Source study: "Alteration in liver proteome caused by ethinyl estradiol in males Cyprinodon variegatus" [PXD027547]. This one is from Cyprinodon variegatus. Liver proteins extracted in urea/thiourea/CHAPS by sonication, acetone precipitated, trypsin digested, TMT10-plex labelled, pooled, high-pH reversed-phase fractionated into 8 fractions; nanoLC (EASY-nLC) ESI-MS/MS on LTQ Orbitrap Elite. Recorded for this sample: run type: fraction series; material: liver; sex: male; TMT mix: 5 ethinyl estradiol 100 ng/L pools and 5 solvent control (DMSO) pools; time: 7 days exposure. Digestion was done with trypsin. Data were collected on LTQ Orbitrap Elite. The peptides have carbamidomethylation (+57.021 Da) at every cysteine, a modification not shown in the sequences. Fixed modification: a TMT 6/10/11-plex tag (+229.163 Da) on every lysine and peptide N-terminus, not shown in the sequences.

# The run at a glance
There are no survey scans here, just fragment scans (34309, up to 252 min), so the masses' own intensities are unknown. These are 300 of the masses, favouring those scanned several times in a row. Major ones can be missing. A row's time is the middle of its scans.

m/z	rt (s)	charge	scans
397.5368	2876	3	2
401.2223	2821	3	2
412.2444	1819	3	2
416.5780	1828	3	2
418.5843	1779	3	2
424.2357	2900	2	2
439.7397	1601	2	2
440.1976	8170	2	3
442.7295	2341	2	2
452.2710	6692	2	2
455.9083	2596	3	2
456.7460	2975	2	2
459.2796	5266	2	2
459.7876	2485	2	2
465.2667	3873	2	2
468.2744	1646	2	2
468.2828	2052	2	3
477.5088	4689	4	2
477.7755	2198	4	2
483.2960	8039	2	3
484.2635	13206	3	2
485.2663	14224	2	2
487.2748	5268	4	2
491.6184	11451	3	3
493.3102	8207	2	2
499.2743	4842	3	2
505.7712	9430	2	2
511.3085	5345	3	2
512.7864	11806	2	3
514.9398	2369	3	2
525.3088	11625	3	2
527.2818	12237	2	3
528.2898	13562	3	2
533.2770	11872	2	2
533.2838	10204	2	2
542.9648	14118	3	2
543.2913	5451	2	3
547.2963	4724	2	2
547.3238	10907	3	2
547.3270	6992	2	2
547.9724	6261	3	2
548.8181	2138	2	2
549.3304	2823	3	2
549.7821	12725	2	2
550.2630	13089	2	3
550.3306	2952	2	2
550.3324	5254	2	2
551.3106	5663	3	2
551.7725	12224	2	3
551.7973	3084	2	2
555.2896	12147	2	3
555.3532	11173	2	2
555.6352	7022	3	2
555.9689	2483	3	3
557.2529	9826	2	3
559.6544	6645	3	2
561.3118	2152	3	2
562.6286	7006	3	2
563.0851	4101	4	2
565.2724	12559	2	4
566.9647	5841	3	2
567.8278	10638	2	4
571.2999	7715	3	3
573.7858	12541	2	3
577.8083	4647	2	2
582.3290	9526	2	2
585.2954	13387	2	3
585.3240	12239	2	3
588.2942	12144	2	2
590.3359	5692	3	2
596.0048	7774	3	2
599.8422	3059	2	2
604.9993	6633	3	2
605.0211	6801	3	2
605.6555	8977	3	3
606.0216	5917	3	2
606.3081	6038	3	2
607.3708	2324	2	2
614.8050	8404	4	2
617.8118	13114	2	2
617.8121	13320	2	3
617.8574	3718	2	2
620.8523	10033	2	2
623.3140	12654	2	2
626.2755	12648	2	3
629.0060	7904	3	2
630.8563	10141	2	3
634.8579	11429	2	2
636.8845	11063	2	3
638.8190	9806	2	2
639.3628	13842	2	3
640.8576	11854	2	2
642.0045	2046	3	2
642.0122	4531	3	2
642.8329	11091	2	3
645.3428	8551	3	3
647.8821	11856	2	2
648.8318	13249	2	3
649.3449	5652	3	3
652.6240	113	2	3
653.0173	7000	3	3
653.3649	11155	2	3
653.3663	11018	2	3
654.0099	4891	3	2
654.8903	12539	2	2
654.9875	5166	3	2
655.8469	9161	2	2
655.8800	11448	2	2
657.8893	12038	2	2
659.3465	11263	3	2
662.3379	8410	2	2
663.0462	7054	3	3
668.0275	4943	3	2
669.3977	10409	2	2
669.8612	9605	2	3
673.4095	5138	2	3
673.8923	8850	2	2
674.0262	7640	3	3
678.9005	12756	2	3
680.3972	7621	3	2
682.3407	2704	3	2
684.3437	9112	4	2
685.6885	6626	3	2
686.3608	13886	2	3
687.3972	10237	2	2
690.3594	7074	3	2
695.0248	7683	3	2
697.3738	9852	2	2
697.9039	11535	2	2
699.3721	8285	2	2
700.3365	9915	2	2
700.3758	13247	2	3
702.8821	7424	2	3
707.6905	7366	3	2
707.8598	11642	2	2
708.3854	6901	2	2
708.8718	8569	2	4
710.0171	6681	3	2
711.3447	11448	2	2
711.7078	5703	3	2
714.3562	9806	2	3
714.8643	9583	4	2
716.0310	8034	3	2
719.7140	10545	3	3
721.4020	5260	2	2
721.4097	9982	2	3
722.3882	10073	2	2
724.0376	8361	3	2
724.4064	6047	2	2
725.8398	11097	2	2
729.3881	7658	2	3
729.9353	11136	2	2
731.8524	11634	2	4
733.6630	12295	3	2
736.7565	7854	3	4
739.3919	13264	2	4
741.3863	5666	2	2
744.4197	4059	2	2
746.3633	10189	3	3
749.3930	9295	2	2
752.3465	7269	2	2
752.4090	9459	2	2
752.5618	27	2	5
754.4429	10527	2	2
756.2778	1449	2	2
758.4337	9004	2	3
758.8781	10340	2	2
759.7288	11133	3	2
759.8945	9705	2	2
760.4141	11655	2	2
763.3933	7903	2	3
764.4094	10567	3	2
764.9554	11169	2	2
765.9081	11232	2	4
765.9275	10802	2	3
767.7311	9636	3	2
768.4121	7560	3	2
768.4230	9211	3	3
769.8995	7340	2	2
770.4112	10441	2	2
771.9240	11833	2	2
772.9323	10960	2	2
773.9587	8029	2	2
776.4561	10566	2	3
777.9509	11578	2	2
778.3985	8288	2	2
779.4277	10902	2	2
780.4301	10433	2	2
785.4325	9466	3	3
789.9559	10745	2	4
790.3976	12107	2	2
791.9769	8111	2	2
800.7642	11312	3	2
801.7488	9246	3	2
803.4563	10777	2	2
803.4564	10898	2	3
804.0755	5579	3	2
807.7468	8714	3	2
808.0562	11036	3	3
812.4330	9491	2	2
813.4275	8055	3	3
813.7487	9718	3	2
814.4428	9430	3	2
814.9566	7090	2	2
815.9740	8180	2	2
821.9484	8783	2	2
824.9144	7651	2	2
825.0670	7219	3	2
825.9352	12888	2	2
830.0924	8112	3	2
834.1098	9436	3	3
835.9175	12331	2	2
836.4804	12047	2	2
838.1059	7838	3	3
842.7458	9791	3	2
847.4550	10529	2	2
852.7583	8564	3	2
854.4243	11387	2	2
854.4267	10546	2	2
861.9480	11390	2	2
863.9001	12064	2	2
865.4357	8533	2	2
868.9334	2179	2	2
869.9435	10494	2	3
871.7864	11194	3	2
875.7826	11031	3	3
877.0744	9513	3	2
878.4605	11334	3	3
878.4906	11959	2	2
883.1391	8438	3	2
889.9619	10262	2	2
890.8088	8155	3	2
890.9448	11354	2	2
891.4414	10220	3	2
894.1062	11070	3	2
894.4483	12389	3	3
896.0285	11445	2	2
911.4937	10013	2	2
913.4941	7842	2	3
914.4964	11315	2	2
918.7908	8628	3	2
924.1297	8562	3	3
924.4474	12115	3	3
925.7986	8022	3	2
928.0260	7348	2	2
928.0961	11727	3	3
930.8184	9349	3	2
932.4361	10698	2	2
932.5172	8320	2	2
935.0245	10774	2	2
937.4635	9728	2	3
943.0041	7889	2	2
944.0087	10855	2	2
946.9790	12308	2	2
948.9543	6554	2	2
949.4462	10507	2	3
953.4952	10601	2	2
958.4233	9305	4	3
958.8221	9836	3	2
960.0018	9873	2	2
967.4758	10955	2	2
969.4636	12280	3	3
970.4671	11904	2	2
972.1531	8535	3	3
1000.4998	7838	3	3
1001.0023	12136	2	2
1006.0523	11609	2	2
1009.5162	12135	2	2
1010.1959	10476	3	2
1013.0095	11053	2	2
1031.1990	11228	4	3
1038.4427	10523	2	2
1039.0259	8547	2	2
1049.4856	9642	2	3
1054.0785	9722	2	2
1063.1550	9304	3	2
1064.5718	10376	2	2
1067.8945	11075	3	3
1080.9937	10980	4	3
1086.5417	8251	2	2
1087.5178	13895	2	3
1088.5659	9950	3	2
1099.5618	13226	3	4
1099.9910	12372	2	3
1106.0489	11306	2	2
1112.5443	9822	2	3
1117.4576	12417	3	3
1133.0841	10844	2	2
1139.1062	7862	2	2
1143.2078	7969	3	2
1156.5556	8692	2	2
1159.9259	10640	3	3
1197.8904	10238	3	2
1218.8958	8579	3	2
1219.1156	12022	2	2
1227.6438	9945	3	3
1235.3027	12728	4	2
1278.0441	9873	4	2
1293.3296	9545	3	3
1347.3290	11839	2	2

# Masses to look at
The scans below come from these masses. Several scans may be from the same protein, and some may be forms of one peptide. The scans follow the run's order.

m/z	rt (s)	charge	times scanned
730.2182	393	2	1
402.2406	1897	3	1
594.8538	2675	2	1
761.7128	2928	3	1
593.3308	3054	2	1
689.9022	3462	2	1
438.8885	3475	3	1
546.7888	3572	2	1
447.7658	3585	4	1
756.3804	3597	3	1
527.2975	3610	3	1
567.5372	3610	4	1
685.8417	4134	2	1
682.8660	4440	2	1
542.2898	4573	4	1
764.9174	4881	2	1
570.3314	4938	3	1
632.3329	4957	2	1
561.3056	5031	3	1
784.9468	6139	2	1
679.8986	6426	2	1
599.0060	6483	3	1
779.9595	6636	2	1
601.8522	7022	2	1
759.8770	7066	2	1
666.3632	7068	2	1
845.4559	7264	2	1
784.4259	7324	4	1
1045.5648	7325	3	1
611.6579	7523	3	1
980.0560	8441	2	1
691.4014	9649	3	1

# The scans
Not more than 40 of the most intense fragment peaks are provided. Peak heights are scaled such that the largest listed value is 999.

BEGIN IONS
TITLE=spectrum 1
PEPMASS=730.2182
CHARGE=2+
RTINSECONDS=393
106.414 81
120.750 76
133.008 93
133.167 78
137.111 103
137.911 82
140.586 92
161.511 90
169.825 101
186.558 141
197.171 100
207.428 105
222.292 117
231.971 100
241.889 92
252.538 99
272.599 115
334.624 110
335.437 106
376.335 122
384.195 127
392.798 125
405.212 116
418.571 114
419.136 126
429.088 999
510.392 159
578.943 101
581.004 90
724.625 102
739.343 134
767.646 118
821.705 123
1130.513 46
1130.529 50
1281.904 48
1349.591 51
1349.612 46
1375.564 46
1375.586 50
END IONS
Peptide: no peptide assigned

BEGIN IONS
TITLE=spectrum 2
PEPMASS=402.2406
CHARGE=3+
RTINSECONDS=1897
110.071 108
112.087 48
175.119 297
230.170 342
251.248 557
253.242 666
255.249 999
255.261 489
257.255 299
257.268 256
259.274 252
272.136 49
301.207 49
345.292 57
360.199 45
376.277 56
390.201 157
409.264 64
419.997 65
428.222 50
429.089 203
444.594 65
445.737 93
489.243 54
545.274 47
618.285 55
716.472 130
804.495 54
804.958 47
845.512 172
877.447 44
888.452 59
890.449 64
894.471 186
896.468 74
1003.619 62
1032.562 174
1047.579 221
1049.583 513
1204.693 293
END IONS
Peptide: KEEAGGR
Estimated confidence: more likely than not, 75%
Source protein: Transporter (A0A3Q2D3E6), if the peptide is right
Fragment matches: 112.087 [imm. R-NH3], 175.119 [y1], 230.170 [cleaved tag], 272.136 [y3-NH3], 360.199 [y4], 489.243 [y5], 618.285 [y6], 716.472 [b2], 845.512 [b3]

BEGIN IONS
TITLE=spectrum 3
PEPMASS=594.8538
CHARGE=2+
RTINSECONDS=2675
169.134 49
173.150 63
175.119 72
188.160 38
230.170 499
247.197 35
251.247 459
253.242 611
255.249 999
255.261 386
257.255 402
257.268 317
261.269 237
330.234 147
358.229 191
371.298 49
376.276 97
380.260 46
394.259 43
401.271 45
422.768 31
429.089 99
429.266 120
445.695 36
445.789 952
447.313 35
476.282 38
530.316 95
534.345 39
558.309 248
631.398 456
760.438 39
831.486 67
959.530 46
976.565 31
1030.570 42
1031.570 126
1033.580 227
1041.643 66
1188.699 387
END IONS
Peptide: QAEPSAK
Estimated confidence: almost certain, 99%
Source protein: Guanine nucleotide-binding protein-like 3 (A0A3Q2FRM4)
Fragment matches: 230.170 [cleaved tag], 330.234 [a1], 358.229 [b1], 376.276 [y1], 401.271 [a2], 429.266 [b2], 447.313 [y2], 530.316 [a3], 534.345 [y3], 558.309 [b3], 631.398 [y4], 760.438 [y5], 831.486 [y6], 1188.699 [precursor]

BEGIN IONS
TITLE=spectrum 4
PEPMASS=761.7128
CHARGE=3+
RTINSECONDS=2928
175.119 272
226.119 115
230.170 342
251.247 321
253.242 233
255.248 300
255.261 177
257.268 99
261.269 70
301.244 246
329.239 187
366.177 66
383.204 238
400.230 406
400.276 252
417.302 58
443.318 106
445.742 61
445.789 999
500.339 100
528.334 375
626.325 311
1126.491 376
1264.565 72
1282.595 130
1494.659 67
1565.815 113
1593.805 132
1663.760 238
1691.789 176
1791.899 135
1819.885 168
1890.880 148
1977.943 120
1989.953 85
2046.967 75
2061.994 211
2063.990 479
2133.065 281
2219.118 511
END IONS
Peptide: VAQPM[Oxidation]QTRPCNEPEPQR
Estimated confidence: almost certain, 99%
Source protein: Flavin-containing monooxygenase (A0A3Q2DRW9)
Fragment matches: 175.119 [y1], 230.170 [cleaved tag], 301.244 [a1], 329.239 [b1], 383.204 [y3-NH3], 400.230 [y3], 400.276 [b2], 500.339 [a3], 528.334 [b3], 626.325 [y5], 1126.491 [y9], 1282.595 [y10], 1593.805 [b12-CH4SO], 1691.789 [y14-CH4SO], 1819.885 [b14-CH4SO], 1890.880 [y16-CH4SO]

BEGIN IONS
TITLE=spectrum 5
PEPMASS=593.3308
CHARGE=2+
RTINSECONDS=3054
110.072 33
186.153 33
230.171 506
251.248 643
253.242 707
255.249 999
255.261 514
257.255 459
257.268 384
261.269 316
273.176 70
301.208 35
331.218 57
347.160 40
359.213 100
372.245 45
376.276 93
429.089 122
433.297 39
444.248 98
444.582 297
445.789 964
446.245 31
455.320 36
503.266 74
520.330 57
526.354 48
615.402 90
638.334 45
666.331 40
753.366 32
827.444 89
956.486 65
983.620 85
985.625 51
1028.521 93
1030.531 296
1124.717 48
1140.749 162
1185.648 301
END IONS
Peptide: ESGYSGK
Estimated confidence: highly likely, 90%
Source protein: GMP synthase [glutamine-hydrolyzing] (A0A3Q2E5L2)
Fragment matches: 230.171 [cleaved tag], 331.218 [a1], 359.213 [b1], 376.276 [y1], 433.297 [y2], 446.245 [b2], 503.266 [b3], 520.330 [y3], 638.334 [a4], 666.331 [b4], 753.366 [b5], 827.444 [y6], 1185.648 [precursor]

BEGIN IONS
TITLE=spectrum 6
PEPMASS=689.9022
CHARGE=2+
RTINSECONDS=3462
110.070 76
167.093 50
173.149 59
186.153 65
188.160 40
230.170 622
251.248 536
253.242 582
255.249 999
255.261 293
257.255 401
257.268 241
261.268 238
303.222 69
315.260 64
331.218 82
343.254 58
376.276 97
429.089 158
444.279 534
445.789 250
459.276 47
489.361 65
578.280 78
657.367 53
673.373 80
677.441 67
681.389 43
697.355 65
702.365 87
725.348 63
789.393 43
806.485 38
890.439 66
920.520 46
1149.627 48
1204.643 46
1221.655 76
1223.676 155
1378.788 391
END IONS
Peptide: TQNESTLK
Estimated confidence: highly likely, 90%
Source protein: Guanine nucleotide-binding protein-like 3 (A0A3Q2FRM4)
Fragment matches: 230.170 [cleaved tag], 303.222 [a1], 331.218 [b1], 376.276 [y1], 459.276 [b2], 489.361 [y2], 677.441 [y4], 681.389 [precursor-NH3 2+], 702.365 [b4], 789.393 [b5], 806.485 [y5], 890.439 [b6], 920.520 [y6], 1378.788 [precursor]

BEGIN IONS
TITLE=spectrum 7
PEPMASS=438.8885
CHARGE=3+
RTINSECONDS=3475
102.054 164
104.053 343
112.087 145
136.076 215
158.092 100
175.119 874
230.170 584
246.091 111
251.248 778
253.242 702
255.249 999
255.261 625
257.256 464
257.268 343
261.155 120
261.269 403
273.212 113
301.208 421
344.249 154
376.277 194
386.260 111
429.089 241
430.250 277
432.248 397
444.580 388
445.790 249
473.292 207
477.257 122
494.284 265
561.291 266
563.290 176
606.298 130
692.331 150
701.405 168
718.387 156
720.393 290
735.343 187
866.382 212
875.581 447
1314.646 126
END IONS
Peptide: AMMEEYRR
Estimated confidence: almost certain, 99%
Source protein: Eukaryotic translation initiation factor 3 subunit B (EIF3B, A0A3Q2FXZ0)
Fragment matches: 102.054 [imm. E], 104.053 [imm. M], 112.087 [imm. R-NH3], 136.076 [imm. Y], 158.092 [y1-NH3], 175.119 [y1], 230.170 [cleaved tag], 273.212 [a1], 301.208 [b1], 432.248 [b2], 477.257 [y3-NH3], 494.284 [y3], 563.290 [b3], 606.298 [y4-NH3], 692.331 [b4], 735.343 [y5-NH3], 866.382 [y6-NH3], 1314.646 [precursor]

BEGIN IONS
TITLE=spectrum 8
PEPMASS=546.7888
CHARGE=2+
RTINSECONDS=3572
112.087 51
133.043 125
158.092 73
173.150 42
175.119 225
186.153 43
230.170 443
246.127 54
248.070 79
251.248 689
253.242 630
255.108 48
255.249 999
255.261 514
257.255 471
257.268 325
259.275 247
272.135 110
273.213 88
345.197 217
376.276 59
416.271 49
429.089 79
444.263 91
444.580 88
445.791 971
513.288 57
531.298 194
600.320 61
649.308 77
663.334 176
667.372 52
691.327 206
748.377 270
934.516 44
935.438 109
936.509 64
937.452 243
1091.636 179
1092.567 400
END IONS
Peptide: DVSCLNR
Estimated confidence: almost certain, 99%
Source protein: Mitochondrial import inner membrane translocase subunit TIM50 (A0A3Q2C724)
Fragment matches: 112.087 [imm. R-NH3], 133.043 [imm. C(cam)], 158.092 [y1-NH3], 175.119 [y1], 230.170 [cleaved tag], 272.135 [y2-NH3], 345.197 [b1], 416.271 [a2], 444.263 [b2], 513.288 [b3-H2O], 531.298 [b3], 649.308 [y5], 663.334 [a4], 691.327 [b4], 748.377 [y6], 1092.567 [precursor]

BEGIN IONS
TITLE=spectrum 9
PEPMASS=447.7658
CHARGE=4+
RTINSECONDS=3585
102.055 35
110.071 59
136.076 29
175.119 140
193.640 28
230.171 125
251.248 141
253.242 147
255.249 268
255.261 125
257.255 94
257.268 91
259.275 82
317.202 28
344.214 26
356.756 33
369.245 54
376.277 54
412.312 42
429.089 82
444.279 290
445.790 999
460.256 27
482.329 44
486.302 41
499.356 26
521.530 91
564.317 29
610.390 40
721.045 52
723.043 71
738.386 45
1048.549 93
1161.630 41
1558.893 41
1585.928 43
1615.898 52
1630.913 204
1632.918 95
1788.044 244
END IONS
Peptide: RLQIEEEKER
Estimated confidence: highly likely, 90%
Source protein: Guanine nucleotide-binding protein-like 3 (A0A3Q2FRM4)
Fragment matches: 102.055 [imm. E], 175.119 [y1], 193.640 [b1 2+], 230.171 [cleaved tag], 460.256 [y5 2+], 482.329 [b2-NH3], 499.356 [b2], 564.317 [b7 2+], 610.390 [b3-NH3], 1048.549 [y6], 1161.630 [y7], 1788.044 [precursor]

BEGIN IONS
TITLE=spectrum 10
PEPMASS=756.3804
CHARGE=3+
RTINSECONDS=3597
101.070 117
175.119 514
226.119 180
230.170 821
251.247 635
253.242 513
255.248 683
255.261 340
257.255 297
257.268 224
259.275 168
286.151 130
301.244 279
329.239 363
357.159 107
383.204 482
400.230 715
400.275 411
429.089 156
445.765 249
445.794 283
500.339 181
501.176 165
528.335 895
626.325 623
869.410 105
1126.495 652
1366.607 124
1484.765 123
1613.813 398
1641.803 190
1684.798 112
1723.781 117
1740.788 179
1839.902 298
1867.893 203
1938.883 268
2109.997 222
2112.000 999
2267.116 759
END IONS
Relative to scan 4, the neutral mass is about 16.00 Da lighter. Shared peaks include that scan's b1, b2, b3, y1, y3, y5 and y9.
Peptide: VAQPMQTRPCNEPEPQR
Estimated confidence: almost certain, 99%
Source protein: Flavin-containing monooxygenase (A0A3Q2DRW9)
Fragment matches: 101.070 [imm. Q], 175.119 [y1], 226.119 [internal-QP], 230.170 [cleaved tag], 286.151 [y2-NH3], 301.244 [a1], 329.239 [b1], 357.159 [internal-QPM], 383.204 [y3-NH3], 400.230 [y3], 400.275 [b2], 500.339 [a3], 501.176 [internal-PCNE], 528.335 [b3], 626.325 [y5], 869.410 [y7], 1126.495 [y9], 1366.607 [y11-NH3], 1613.813 [a12], 1641.803 [b12], 1839.902 [a14], 1867.893 [b14], 1938.883 [y16], 2267.116 [precursor]

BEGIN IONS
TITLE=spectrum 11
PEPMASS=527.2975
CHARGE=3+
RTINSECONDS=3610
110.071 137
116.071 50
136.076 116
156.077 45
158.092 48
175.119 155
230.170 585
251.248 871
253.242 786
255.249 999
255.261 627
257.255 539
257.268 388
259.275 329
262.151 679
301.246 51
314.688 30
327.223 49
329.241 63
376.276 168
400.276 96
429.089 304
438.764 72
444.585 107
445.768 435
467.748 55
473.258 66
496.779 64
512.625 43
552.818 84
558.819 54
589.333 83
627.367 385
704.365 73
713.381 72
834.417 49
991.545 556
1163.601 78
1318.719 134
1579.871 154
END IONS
Peptide: SKSDDLVDSR
Estimated confidence: almost certain, 98%
Source protein: Sorbin and SH3 domain containing 1 (A0A3Q2DRY3)
Fragment matches: 158.092 [y1-NH3], 175.119 [y1], 230.170 [cleaved tag], 262.151 [y2], 438.764 [b4 2+], 552.818 [b6 2+], 589.333 [y5], 704.365 [y6], 991.545 [b5], 1318.719 [b8], 1579.871 [precursor]

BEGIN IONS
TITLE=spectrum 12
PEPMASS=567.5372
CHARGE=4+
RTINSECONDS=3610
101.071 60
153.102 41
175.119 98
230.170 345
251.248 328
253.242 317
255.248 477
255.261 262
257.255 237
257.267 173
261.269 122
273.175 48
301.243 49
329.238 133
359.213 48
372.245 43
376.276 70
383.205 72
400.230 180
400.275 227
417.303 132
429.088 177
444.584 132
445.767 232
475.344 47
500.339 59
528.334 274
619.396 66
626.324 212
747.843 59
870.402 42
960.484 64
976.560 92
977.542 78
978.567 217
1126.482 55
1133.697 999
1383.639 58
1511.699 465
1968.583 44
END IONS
The same neutral mass as scan 10, at another charge and at about the same time. Shared peaks include scan 10's b1, b2, b3, y1, y3 and y5.
Peptide: VAQPMQTRPCNEPEPQR
Estimated confidence: almost certain, 99%
Source protein: Flavin-containing monooxygenase (A0A3Q2DRW9)
Fragment matches: 101.071 [imm. Q], 175.119 [y1], 230.170 [cleaved tag], 301.243 [a1], 329.238 [b1], 383.205 [y3-NH3], 400.230 [y3], 400.275 [b2], 500.339 [a3], 528.334 [b3], 626.324 [y5], 747.843 [y12-NH3 2+], 870.402 [y14 2+], 1383.639 [y11], 1511.699 [y12]

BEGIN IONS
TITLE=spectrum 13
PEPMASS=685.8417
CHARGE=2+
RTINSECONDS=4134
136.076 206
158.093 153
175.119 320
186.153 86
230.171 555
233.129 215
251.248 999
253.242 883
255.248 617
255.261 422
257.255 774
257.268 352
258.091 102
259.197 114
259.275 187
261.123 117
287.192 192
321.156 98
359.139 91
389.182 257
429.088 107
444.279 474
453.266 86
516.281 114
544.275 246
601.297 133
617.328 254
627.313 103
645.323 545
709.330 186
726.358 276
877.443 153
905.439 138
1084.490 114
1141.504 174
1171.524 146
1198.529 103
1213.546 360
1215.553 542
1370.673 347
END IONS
Peptide: GPCTPYQYR
Estimated confidence: almost certain, 99%
Source protein: Flavin-containing monooxygenase (A0A3Q2DRW9)
Fragment matches: 136.076 [imm. Y], 158.093 [y1-NH3], 175.119 [y1], 230.171 [cleaved tag], 259.197 [a1], 287.192 [b1], 321.156 [y2-NH3], 359.139 [internal-PCT], 389.182 [internal-PYQ], 516.281 [a3], 544.275 [b3], 617.328 [a4], 627.313 [b4-H2O], 645.323 [b4], 709.330 [y5-NH3], 726.358 [y5], 877.443 [a6], 905.439 [b6], 1084.490 [y8], 1370.673 [precursor]

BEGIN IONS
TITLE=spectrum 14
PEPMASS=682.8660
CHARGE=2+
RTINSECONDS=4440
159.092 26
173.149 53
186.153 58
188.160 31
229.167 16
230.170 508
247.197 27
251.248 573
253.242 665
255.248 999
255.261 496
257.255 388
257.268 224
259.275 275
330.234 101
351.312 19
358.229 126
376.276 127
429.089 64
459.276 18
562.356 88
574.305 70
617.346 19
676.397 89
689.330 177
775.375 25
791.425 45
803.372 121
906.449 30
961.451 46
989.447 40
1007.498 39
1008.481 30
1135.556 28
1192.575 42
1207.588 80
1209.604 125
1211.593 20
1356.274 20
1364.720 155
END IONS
Peptide: QTDDNWK
Estimated confidence: almost certain, 99%
Source protein: Heat shock protein beta-1 (A0A3Q2E645)
Fragment matches: 159.092 [imm. W], 230.170 [cleaved tag], 330.234 [a1], 358.229 [b1], 376.276 [y1], 459.276 [b2], 562.356 [y2], 574.305 [b3], 676.397 [y3], 689.330 [b4], 775.375 [a5], 791.425 [y4], 803.372 [b5], 906.449 [y5], 961.451 [a6], 989.447 [b6], 1007.498 [y6], 1364.720 [precursor]

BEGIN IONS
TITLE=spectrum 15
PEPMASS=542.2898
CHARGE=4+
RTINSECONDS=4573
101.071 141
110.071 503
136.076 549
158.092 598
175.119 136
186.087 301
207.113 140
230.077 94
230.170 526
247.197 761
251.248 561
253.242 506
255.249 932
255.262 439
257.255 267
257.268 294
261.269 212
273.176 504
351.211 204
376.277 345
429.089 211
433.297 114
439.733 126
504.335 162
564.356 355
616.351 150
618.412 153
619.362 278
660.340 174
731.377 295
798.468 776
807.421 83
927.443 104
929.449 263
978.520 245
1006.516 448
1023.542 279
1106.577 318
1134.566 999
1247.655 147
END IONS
Peptide: YREEAQQLYHDQK
Estimated confidence: almost certain, 99%
Source protein: Eukaryotic translation initiation factor 3 subunit B (EIF3B, A0A3Q2FXZ0)
Fragment matches: 101.071 [imm. Q], 110.071 [imm. H], 136.076 [imm. Y], 230.170 [cleaved tag], 376.277 [y1], 439.733 [b5 2+], 504.335 [y2], 619.362 [y3], 807.421 [b4], 978.520 [a6], 1006.516 [b6], 1106.577 [a7], 1134.566 [b7], 1247.655 [b8]

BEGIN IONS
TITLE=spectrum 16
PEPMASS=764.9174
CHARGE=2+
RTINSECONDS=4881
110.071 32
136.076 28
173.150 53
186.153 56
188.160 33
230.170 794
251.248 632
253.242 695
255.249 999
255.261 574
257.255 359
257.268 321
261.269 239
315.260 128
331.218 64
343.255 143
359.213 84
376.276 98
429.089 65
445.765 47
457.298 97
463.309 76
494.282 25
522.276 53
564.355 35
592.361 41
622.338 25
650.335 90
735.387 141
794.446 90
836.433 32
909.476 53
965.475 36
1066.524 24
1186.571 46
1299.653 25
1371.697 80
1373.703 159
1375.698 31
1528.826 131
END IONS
Peptide: INYDTTESK
Estimated confidence: highly likely, 90%
Source protein: U1 small nuclear ribonucleoprotein 70 kDa (A0A3Q2CCX6)
Fragment matches: 136.076 [imm. Y], 230.170 [cleaved tag], 315.260 [a1], 343.255 [b1], 376.276 [y1], 457.298 [b2], 463.309 [y2], 735.387 [b4], 794.446 [y5], 836.433 [b5], 909.476 [y6], 1066.524 [b7], 1186.571 [y8], 1528.826 [precursor]

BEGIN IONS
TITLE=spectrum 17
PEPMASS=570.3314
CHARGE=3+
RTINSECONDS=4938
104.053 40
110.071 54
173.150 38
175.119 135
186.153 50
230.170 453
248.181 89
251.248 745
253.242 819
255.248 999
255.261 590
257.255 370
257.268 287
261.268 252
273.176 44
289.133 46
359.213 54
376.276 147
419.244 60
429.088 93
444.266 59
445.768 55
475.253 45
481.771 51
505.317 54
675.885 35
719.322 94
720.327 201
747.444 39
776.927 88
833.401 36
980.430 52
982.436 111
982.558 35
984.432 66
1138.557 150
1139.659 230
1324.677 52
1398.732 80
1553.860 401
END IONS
Peptide: EMKDELEK
Estimated confidence: more likely than not, 70%
Source protein: C1q domain-containing protein (A0A3Q2C898), if the peptide is right
Fragment matches: 104.053 [imm. M], 230.170 [cleaved tag], 359.213 [b1], 376.276 [y1], 481.771 [b4 2+], 505.317 [y2], 675.885 [y7 2+], 747.444 [y4]

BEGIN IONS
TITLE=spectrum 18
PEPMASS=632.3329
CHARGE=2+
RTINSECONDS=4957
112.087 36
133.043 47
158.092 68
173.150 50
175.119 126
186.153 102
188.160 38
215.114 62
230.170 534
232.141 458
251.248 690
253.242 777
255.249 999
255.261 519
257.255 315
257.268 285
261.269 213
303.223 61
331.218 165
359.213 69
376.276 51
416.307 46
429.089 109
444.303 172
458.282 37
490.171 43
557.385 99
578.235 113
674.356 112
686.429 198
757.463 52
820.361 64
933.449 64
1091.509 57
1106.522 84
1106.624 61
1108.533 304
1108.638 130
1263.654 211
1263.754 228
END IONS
Peptide: TLLEACDGR
Estimated confidence: almost certain, 99%
Source protein: Spectrin beta, non-erythrocytic 1 (A0A3Q2FLU7)
Fragment matches: 112.087 [imm. R-NH3], 133.043 [imm. C(cam)], 158.092 [y1-NH3], 175.119 [y1], 215.114 [y2-NH3], 230.170 [cleaved tag], 232.141 [y2], 303.223 [a1], 331.218 [b1], 416.307 [a2], 444.303 [b2], 490.171 [y4-NH3], 557.385 [b3], 578.235 [y5], 686.429 [b4], 757.463 [b5], 820.361 [y7], 933.449 [y8], 1263.654 [precursor]

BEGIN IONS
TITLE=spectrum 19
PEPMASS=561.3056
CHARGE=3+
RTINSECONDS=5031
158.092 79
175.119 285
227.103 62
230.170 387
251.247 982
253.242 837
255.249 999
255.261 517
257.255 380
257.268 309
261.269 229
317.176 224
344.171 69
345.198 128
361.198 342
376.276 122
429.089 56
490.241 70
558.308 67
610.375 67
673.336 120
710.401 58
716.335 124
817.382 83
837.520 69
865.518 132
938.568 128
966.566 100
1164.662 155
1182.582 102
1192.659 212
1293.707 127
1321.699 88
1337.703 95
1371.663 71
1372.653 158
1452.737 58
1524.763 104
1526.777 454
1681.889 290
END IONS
Peptide: DYKTPEEWR
Estimated confidence: almost certain, 99%
Source protein: Flavin-containing monooxygenase (A0A3Q2DRW9)
Fragment matches: 158.092 [y1-NH3], 175.119 [y1], 230.170 [cleaved tag], 344.171 [y2-NH3], 345.198 [b1], 361.198 [y2], 490.241 [y3], 716.335 [y5], 817.382 [y6], 837.520 [a3], 865.518 [b3], 938.568 [a4], 966.566 [b4], 1164.662 [a6], 1192.659 [b6], 1293.707 [a7], 1321.699 [b7], 1337.703 [y8], 1681.889 [precursor]

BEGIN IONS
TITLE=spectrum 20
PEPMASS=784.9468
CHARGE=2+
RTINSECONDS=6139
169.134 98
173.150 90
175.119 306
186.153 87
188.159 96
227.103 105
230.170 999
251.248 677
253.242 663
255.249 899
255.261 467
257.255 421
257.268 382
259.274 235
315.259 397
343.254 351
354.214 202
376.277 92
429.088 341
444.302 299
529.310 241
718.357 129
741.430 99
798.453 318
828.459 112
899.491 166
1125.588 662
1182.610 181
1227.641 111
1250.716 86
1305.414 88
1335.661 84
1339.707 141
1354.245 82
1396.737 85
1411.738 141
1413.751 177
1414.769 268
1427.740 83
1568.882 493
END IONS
Peptide: LTPEAGIEASPVR
Estimated confidence: almost certain, 99%
Source protein: PDS5 cohesin associated factor A (A0A3Q2GDR8)
Fragment matches: 175.119 [y1], 230.170 [cleaved tag], 315.259 [a1], 343.254 [b1], 354.214 [y3-NH3], 444.302 [b2], 529.310 [y5], 741.430 [b5], 798.453 [b6], 828.459 [y8], 899.491 [y9], 1125.588 [y11], 1568.882 [precursor]

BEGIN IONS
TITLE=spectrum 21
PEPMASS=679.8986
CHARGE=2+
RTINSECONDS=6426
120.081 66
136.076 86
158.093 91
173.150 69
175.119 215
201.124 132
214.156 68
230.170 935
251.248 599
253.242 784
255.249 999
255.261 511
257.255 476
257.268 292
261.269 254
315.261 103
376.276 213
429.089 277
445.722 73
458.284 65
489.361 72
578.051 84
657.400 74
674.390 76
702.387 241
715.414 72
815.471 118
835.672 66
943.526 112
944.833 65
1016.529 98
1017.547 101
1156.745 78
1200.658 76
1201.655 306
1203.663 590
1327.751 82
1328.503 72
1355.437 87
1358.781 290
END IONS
Peptide: IETELQQIR
Estimated confidence: highly likely, 90%
Source protein: PDS5 cohesin associated factor A (A0A3Q2GDR8)
Fragment matches: 158.093 [y1-NH3], 175.119 [y1], 230.170 [cleaved tag], 315.261 [a1], 657.400 [y5], 674.390 [a4], 702.387 [b4], 815.471 [b5], 943.526 [b6], 1016.529 [y8], 1358.781 [precursor]

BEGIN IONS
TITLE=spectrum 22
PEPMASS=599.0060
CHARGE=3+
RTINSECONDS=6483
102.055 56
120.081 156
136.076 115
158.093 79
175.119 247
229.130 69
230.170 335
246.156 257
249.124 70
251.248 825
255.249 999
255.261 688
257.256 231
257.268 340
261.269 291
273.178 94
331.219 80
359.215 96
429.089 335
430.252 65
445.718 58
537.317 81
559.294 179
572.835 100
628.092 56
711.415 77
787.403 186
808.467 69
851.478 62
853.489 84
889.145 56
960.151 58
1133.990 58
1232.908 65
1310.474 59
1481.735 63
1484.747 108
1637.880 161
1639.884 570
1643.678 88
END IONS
Peptide: EAELDKYLEAR
Estimated confidence: almost certain, 99%
Source protein: Protein phosphatase 1A (A0A3Q2CL61)
Fragment matches: 102.055 [imm. E], 136.076 [imm. Y], 158.093 [y1-NH3], 175.119 [y1], 229.130 [y2-NH3], 230.170 [cleaved tag], 246.156 [y2], 331.219 [a1], 359.215 [b1], 430.252 [b2], 559.294 [b3], 572.835 [b6 2+], 787.403 [b5]

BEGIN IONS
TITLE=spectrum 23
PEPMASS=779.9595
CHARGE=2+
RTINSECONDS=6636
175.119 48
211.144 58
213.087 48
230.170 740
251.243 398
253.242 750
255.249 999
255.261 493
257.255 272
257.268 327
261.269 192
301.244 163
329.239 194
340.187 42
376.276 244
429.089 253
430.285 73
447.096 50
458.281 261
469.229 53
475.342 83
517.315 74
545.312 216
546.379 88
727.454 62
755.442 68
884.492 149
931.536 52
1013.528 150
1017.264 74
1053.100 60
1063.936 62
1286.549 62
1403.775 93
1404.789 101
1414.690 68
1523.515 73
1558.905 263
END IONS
Peptide: VESPLEEAVK
Estimated confidence: almost certain, 99%
Source protein: N-alpha-acetyltransferase 15, NatA auxiliary subunit (A0A3Q2C6J7)
Fragment matches: 230.170 [cleaved tag], 301.244 [a1], 329.239 [b1], 340.187 [internal-PLE], 376.276 [y1], 430.285 [a2], 458.281 [b2], 469.229 [internal-PLEE], 475.342 [y2], 517.315 [a3], 545.312 [b3], 546.379 [y3], 727.454 [a5], 755.442 [b5], 884.492 [b6], 1013.528 [b7], 1558.905 [precursor]

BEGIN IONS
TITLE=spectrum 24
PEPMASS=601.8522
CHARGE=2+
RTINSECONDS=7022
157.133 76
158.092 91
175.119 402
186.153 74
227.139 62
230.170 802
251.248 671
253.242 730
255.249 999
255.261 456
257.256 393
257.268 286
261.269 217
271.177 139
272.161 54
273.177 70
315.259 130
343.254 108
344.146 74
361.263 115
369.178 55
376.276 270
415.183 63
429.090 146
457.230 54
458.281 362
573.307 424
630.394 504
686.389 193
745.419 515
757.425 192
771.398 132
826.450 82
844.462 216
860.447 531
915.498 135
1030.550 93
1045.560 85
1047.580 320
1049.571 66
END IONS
Peptide: LN[Deamidated]DLASAIR
Estimated confidence: almost certain, 99%
Source protein: Cytochrome c oxidase subunit 5A, mitochondrial (A0A3Q2C6Y1)
Fragment matches: 158.092 [y1-NH3], 175.119 [y1], 230.170 [cleaved tag], 271.177 [y2-NH3], 272.161 [internal-LAS], 315.259 [a1], 343.254 [b1], 344.146 [internal-N[Deamidated]DL], 415.183 [internal-N[Deamidated]DLA], 458.281 [b2], 573.307 [b3], 630.394 [y6], 686.389 [b4], 745.419 [y7], 757.425 [b5], 826.450 [b6-H2O], 844.462 [b6], 860.447 [y8], 915.498 [b7]

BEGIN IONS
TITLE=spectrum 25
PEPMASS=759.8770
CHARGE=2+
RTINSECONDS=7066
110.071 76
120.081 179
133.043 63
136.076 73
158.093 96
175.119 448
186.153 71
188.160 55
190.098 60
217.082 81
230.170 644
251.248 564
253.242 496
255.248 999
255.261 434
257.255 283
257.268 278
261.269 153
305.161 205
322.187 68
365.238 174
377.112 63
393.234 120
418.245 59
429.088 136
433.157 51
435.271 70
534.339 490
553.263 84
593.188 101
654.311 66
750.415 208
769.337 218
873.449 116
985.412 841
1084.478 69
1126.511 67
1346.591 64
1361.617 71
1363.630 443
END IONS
Peptide: YCTDTDVLFR
Estimated confidence: almost certain, 99%
Source protein: Xaa-Pro dipeptidase (A0A3Q2CCY3)
Fragment matches: 120.081 [imm. F], 133.043 [imm. C(cam)], 136.076 [imm. Y], 158.093 [y1-NH3], 175.119 [y1], 230.170 [cleaved tag], 305.161 [y2-NH3], 322.187 [y2], 365.238 [a1], 377.112 [internal-CTD], 393.234 [b1], 418.245 [y3-NH3], 433.157 [internal-TDTD], 435.271 [y3], 534.339 [y4], 553.263 [b2], 654.311 [b3], 750.415 [y6], 769.337 [b4], 985.412 [b6], 1084.478 [b7], 1126.511 [y9]

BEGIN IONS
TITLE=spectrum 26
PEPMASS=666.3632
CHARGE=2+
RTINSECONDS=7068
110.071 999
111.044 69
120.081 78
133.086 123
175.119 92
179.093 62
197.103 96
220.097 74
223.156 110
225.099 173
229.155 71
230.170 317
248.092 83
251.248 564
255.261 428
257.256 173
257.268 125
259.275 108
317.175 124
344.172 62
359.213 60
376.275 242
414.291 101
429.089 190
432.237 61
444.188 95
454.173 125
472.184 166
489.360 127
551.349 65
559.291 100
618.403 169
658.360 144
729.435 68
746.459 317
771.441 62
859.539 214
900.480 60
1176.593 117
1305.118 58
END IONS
Peptide: EAEVLEAWR
Estimated confidence: highly likely, 90%
Source protein: Spectrin beta, non-erythrocytic 1 (A0A3Q2FLU7)
Fragment matches: 175.119 [y1], 230.170 [cleaved tag], 344.172 [y2-NH3], 359.213 [b1], 432.237 [y3], 559.291 [b3], 658.360 [b4], 771.441 [b5], 900.480 [b6]

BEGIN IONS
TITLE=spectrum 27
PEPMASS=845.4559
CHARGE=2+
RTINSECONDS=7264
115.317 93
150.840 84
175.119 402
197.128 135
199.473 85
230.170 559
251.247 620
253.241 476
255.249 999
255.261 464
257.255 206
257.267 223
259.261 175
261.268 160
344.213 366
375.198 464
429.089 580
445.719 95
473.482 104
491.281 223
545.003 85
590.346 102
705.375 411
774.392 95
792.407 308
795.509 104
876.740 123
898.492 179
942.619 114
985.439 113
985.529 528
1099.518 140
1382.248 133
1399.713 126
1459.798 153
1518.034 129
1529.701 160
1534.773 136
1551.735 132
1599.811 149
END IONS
Peptide: NFVDSPVIVDAER
Estimated confidence: almost certain, 99%
Source protein: Glucosylceramidase (A0A3Q2DJ44)
Fragment matches: 175.119 [y1], 230.170 [cleaved tag], 344.213 [b1], 375.198 [y3], 491.281 [b2], 590.346 [b3], 705.375 [b4], 774.392 [b5-H2O], 792.407 [b5], 898.492 [y8], 985.529 [y9]

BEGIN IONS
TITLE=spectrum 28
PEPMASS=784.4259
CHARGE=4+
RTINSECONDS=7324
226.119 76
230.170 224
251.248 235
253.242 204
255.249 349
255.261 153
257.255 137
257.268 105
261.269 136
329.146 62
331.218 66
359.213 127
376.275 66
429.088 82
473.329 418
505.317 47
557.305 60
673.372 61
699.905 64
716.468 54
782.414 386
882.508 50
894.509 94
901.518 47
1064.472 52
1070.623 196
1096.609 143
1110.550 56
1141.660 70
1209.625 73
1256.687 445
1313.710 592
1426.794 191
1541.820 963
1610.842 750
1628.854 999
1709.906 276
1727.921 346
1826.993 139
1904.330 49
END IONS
Peptide: EKPQEADGIDSVVVVDNVPQVGPER
Estimated confidence: almost certain, 99%
Source protein: Eukaryotic translation initiation factor 3 subunit B (EIF3B, A0A3Q2FXZ0)
Fragment matches: 226.119 [internal-PQ], 230.170 [cleaved tag], 329.146 [internal-QEA], 331.218 [a1], 359.213 [b1], 557.305 [y5], 716.468 [b2], 782.414 [y7], 1070.623 [b5], 1110.550 [y10], 1141.660 [b6], 1209.625 [y11], 1256.687 [b7], 1313.710 [b8], 1426.794 [b9], 1541.820 [b10], 1610.842 [b11-H2O], 1628.854 [b11], 1709.906 [b12-H2O], 1727.921 [b12], 1826.993 [b13]

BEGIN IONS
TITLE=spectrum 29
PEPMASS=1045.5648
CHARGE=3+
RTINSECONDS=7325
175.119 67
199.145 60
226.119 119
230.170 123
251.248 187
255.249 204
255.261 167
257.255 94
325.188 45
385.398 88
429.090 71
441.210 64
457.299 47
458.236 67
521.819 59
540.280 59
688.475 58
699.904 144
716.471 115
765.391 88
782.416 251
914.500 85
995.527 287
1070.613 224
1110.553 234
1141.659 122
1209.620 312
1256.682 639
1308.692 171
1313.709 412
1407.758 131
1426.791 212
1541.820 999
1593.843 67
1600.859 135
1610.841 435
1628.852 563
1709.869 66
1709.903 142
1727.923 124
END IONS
Same neutral mass as scan 28, at another charge and at about the same time. Recurring here: scan 28's b8, b9, b10, b11, b12, y7, y10 and y11.
Peptide: EKPQEADGIDSVVVVDNVPQVGPER
Estimated confidence: almost certain, 99%
Source protein: Eukaryotic translation initiation factor 3 subunit B (EIF3B, A0A3Q2FXZ0)
Fragment matches: 175.119 [y1], 199.145 [internal-VV], 226.119 [internal-PQ], 230.170 [cleaved tag], 325.188 [internal-VPQ], 441.210 [y4-NH3], 458.236 [y4], 540.280 [y5-NH3], 688.475 [a2], 716.471 [b2], 765.391 [y7-NH3], 782.416 [y7], 995.527 [y9], 1110.553 [y10], 1141.659 [b6], 1209.620 [y11], 1256.682 [b7], 1308.692 [y12], 1313.709 [b8], 1407.758 [y13], 1426.791 [b9], 1541.820 [b10], 1600.859 [a11], 1610.841 [b11-H2O], 1628.852 [b11], 1709.903 [b12-H2O], 1727.923 [b12]

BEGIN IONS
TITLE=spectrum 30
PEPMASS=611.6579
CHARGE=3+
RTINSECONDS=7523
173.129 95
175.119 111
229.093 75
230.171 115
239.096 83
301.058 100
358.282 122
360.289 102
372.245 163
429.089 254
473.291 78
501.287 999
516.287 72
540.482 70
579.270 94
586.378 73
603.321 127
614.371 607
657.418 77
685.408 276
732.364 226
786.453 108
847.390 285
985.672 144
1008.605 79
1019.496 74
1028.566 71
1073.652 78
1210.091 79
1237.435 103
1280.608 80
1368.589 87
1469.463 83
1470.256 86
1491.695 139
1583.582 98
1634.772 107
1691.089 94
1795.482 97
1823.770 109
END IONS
Peptide: AAELATSLDESLNNR
Estimated confidence: almost certain, 99%
Source protein: N-alpha-acetyltransferase 15, NatA auxiliary subunit (A0A3Q2C6J7)
Fragment matches: 175.119 [y1], 229.093 [internal-NN], 230.171 [cleaved tag], 372.245 [b2], 473.291 [a3], 501.287 [b3], 516.287 [y4], 586.378 [a4], 603.321 [y5], 614.371 [b4], 657.418 [a5], 685.408 [b5], 732.364 [y6], 786.453 [b6], 847.390 [y7]

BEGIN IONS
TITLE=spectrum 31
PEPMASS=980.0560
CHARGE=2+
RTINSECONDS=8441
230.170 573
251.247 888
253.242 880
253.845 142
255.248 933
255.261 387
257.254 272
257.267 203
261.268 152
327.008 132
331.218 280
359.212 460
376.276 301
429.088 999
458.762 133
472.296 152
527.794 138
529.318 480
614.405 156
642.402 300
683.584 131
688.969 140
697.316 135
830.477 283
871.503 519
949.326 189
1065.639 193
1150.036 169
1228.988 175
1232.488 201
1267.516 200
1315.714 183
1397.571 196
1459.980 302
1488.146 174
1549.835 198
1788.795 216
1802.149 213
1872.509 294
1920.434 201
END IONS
Peptide: ELGISTPEELGLDK
Estimated confidence: less likely, 35%
Competing matches: ELGISTPEELGIDK (less likely, 35%)
The I/L forms fit the peaks equally well.
Source protein: Cytochrome c oxidase subunit 5A, mitochondrial (A0A3Q2C6Y1), if the peptide is right
Fragment matches under the best match: 230.170 [cleaved tag], 331.218 [a1], 359.212 [b1], 376.276 [y1], 472.296 [b2], 529.318 [b3], 614.405 [a4], 642.402 [b4], 830.477 [b6]

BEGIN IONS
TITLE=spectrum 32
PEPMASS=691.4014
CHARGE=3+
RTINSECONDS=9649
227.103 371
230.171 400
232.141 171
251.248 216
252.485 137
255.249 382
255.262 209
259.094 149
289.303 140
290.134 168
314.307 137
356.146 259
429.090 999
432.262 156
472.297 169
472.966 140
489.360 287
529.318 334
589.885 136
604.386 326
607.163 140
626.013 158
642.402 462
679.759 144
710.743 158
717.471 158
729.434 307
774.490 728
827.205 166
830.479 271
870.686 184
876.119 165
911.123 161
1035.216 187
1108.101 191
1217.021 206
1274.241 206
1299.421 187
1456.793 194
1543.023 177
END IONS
Peptide: ELGISTPEELGLDKI
Estimated confidence: about even, 50%
Competing matches: ELGISTPEELGIDKL (about even, 50%)
The I/L forms fit the peaks equally well.
Source protein: Cytochrome c oxidase subunit 5A, mitochondrial (A0A3Q2C6Y1)
Fragment matches under the best match: 230.171 [cleaved tag], 356.146 [internal-PEE], 472.297 [b2], 489.360 [y2], 529.318 [b3], 604.386 [y3], 642.402 [b4], 717.471 [y4], 729.434 [b5], 774.490 [y5], 830.479 [b6]

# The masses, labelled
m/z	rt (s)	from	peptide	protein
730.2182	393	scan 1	not assigned	-
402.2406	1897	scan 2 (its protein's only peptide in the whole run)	KEEAGGR (uncertain)	Transporter (A0A3Q2D3E6), if the peptide is right (rests on one peptide)
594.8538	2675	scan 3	QAEPSAK	Guanine nucleotide-binding protein-like 3 (A0A3Q2FRM4)
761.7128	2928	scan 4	VAQPM[Oxidation]QTRPCNEPEPQR	Flavin-containing monooxygenase (A0A3Q2DRW9)
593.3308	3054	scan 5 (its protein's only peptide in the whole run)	ESGYSGK	GMP synthase [glutamine-hydrolyzing] (A0A3Q2E5L2) (rests on one peptide)
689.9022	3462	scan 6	TQNESTLK	Guanine nucleotide-binding protein-like 3 (A0A3Q2FRM4)
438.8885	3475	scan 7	AMMEEYRR	EIF3B
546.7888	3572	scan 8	DVSCLNR	Mitochondrial import inner membrane translocase subunit TIM50 (A0A3Q2C724)
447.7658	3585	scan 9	RLQIEEEKER	Guanine nucleotide-binding protein-like 3 (A0A3Q2FRM4)
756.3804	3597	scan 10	VAQPMQTRPCNEPEPQR	Flavin-containing monooxygenase (A0A3Q2DRW9)
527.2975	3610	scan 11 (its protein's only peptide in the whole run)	SKSDDLVDSR	Sorbin and SH3 domain containing 1 (A0A3Q2DRY3) (rests on one peptide)
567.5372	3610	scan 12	VAQPMQTRPCNEPEPQR	Flavin-containing monooxygenase (A0A3Q2DRW9)
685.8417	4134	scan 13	GPCTPYQYR	Flavin-containing monooxygenase (A0A3Q2DRW9)
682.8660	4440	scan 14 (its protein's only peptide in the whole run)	QTDDNWK	Heat shock protein beta-1 (A0A3Q2E645) (rests on one peptide)
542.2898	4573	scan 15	YREEAQQLYHDQK	EIF3B
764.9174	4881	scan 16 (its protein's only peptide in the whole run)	INYDTTESK	U1 small nuclear ribonucleoprotein 70 kDa (A0A3Q2CCX6) (rests on one peptide)
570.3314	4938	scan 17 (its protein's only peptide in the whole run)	EMKDELEK (uncertain)	C1q domain-containing protein (A0A3Q2C898), if the peptide is right (rests on one peptide)
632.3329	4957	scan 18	TLLEACDGR	Spectrin beta, non-erythrocytic 1 (A0A3Q2FLU7)
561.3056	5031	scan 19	DYKTPEEWR	Flavin-containing monooxygenase (A0A3Q2DRW9)
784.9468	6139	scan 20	LTPEAGIEASPVR	PDS5 cohesin associated factor A (A0A3Q2GDR8)
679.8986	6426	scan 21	IETELQQIR	PDS5 cohesin associated factor A (A0A3Q2GDR8)
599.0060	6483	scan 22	EAELDKYLEAR	Protein phosphatase 1A (A0A3Q2CL61)
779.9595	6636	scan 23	VESPLEEAVK	N-alpha-acetyltransferase 15, NatA auxiliary subunit (A0A3Q2C6J7)
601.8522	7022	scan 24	LN[Deamidated]DLASAIR	Cytochrome c oxidase subunit 5A, mitochondrial (A0A3Q2C6Y1)
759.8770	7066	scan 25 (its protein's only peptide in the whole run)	YCTDTDVLFR	Xaa-Pro dipeptidase (A0A3Q2CCY3) (rests on one peptide)
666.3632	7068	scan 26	EAEVLEAWR	Spectrin beta, non-erythrocytic 1 (A0A3Q2FLU7)
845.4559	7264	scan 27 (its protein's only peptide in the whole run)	NFVDSPVIVDAER	Glucosylceramidase (A0A3Q2DJ44) (rests on one peptide)
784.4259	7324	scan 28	EKPQEADGIDSVVVVDNVPQVGPER	EIF3B
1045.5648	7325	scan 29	EKPQEADGIDSVVVVDNVPQVGPER	EIF3B
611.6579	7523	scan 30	AAELATSLDESLNNR	N-alpha-acetyltransferase 15, NatA auxiliary subunit (A0A3Q2C6J7)
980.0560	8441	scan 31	ELGISTPEELGLDK (only a guess)	Cytochrome c oxidase subunit 5A, mitochondrial (A0A3Q2C6Y1), if the peptide is right
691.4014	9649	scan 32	ELGISTPEELGLDKI (I or L uncertain)	Cytochrome c oxidase subunit 5A, mitochondrial (A0A3Q2C6Y1)

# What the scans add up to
- Scans 3, 6 and 9: 3 peptides of Guanine nucleotide-binding protein-like 3 (A0A3Q2FRM4). These scans cover residues 69-78, 101-107 and 257-264 of its 551 residues.
- Scans 4, 10, 12, 13 and 19: 3 peptides of Flavin-containing monooxygenase (A0A3Q2DRW9). These scans cover residues 43-51, 225-233 and 254-270 of its 315 residues.
- Scans 7, 15, 28 and 29: 3 peptides of Eukaryotic translation initiation factor 3 subunit B (EIF3B, A0A3Q2FXZ0). These scans cover residues 42-66 and 619-639 of its 680 residues.
- Scans 18 and 26: 2 peptides of Spectrin beta, non-erythrocytic 1 (A0A3Q2FLU7). These scans cover residues 1763-1780 of its 1991 residues.
- Scans 20 and 21: 2 peptides of PDS5 cohesin associated factor A (A0A3Q2GDR8). These scans cover residues 701-709 and 1203-1215 of its 1283 residues.
- Scans 23 and 30: 2 peptides of N-alpha-acetyltransferase 15, NatA auxiliary subunit (A0A3Q2C6J7). These scans cover residues 650-659 and 782-796 of its 864 residues.
- Scans 24 and 32: 2 peptides of Cytochrome c oxidase subunit 5A, mitochondrial (A0A3Q2C6Y1). These scans cover residues 90-98 and 127-141 of its 141 residues. Scan 31 may belong here too.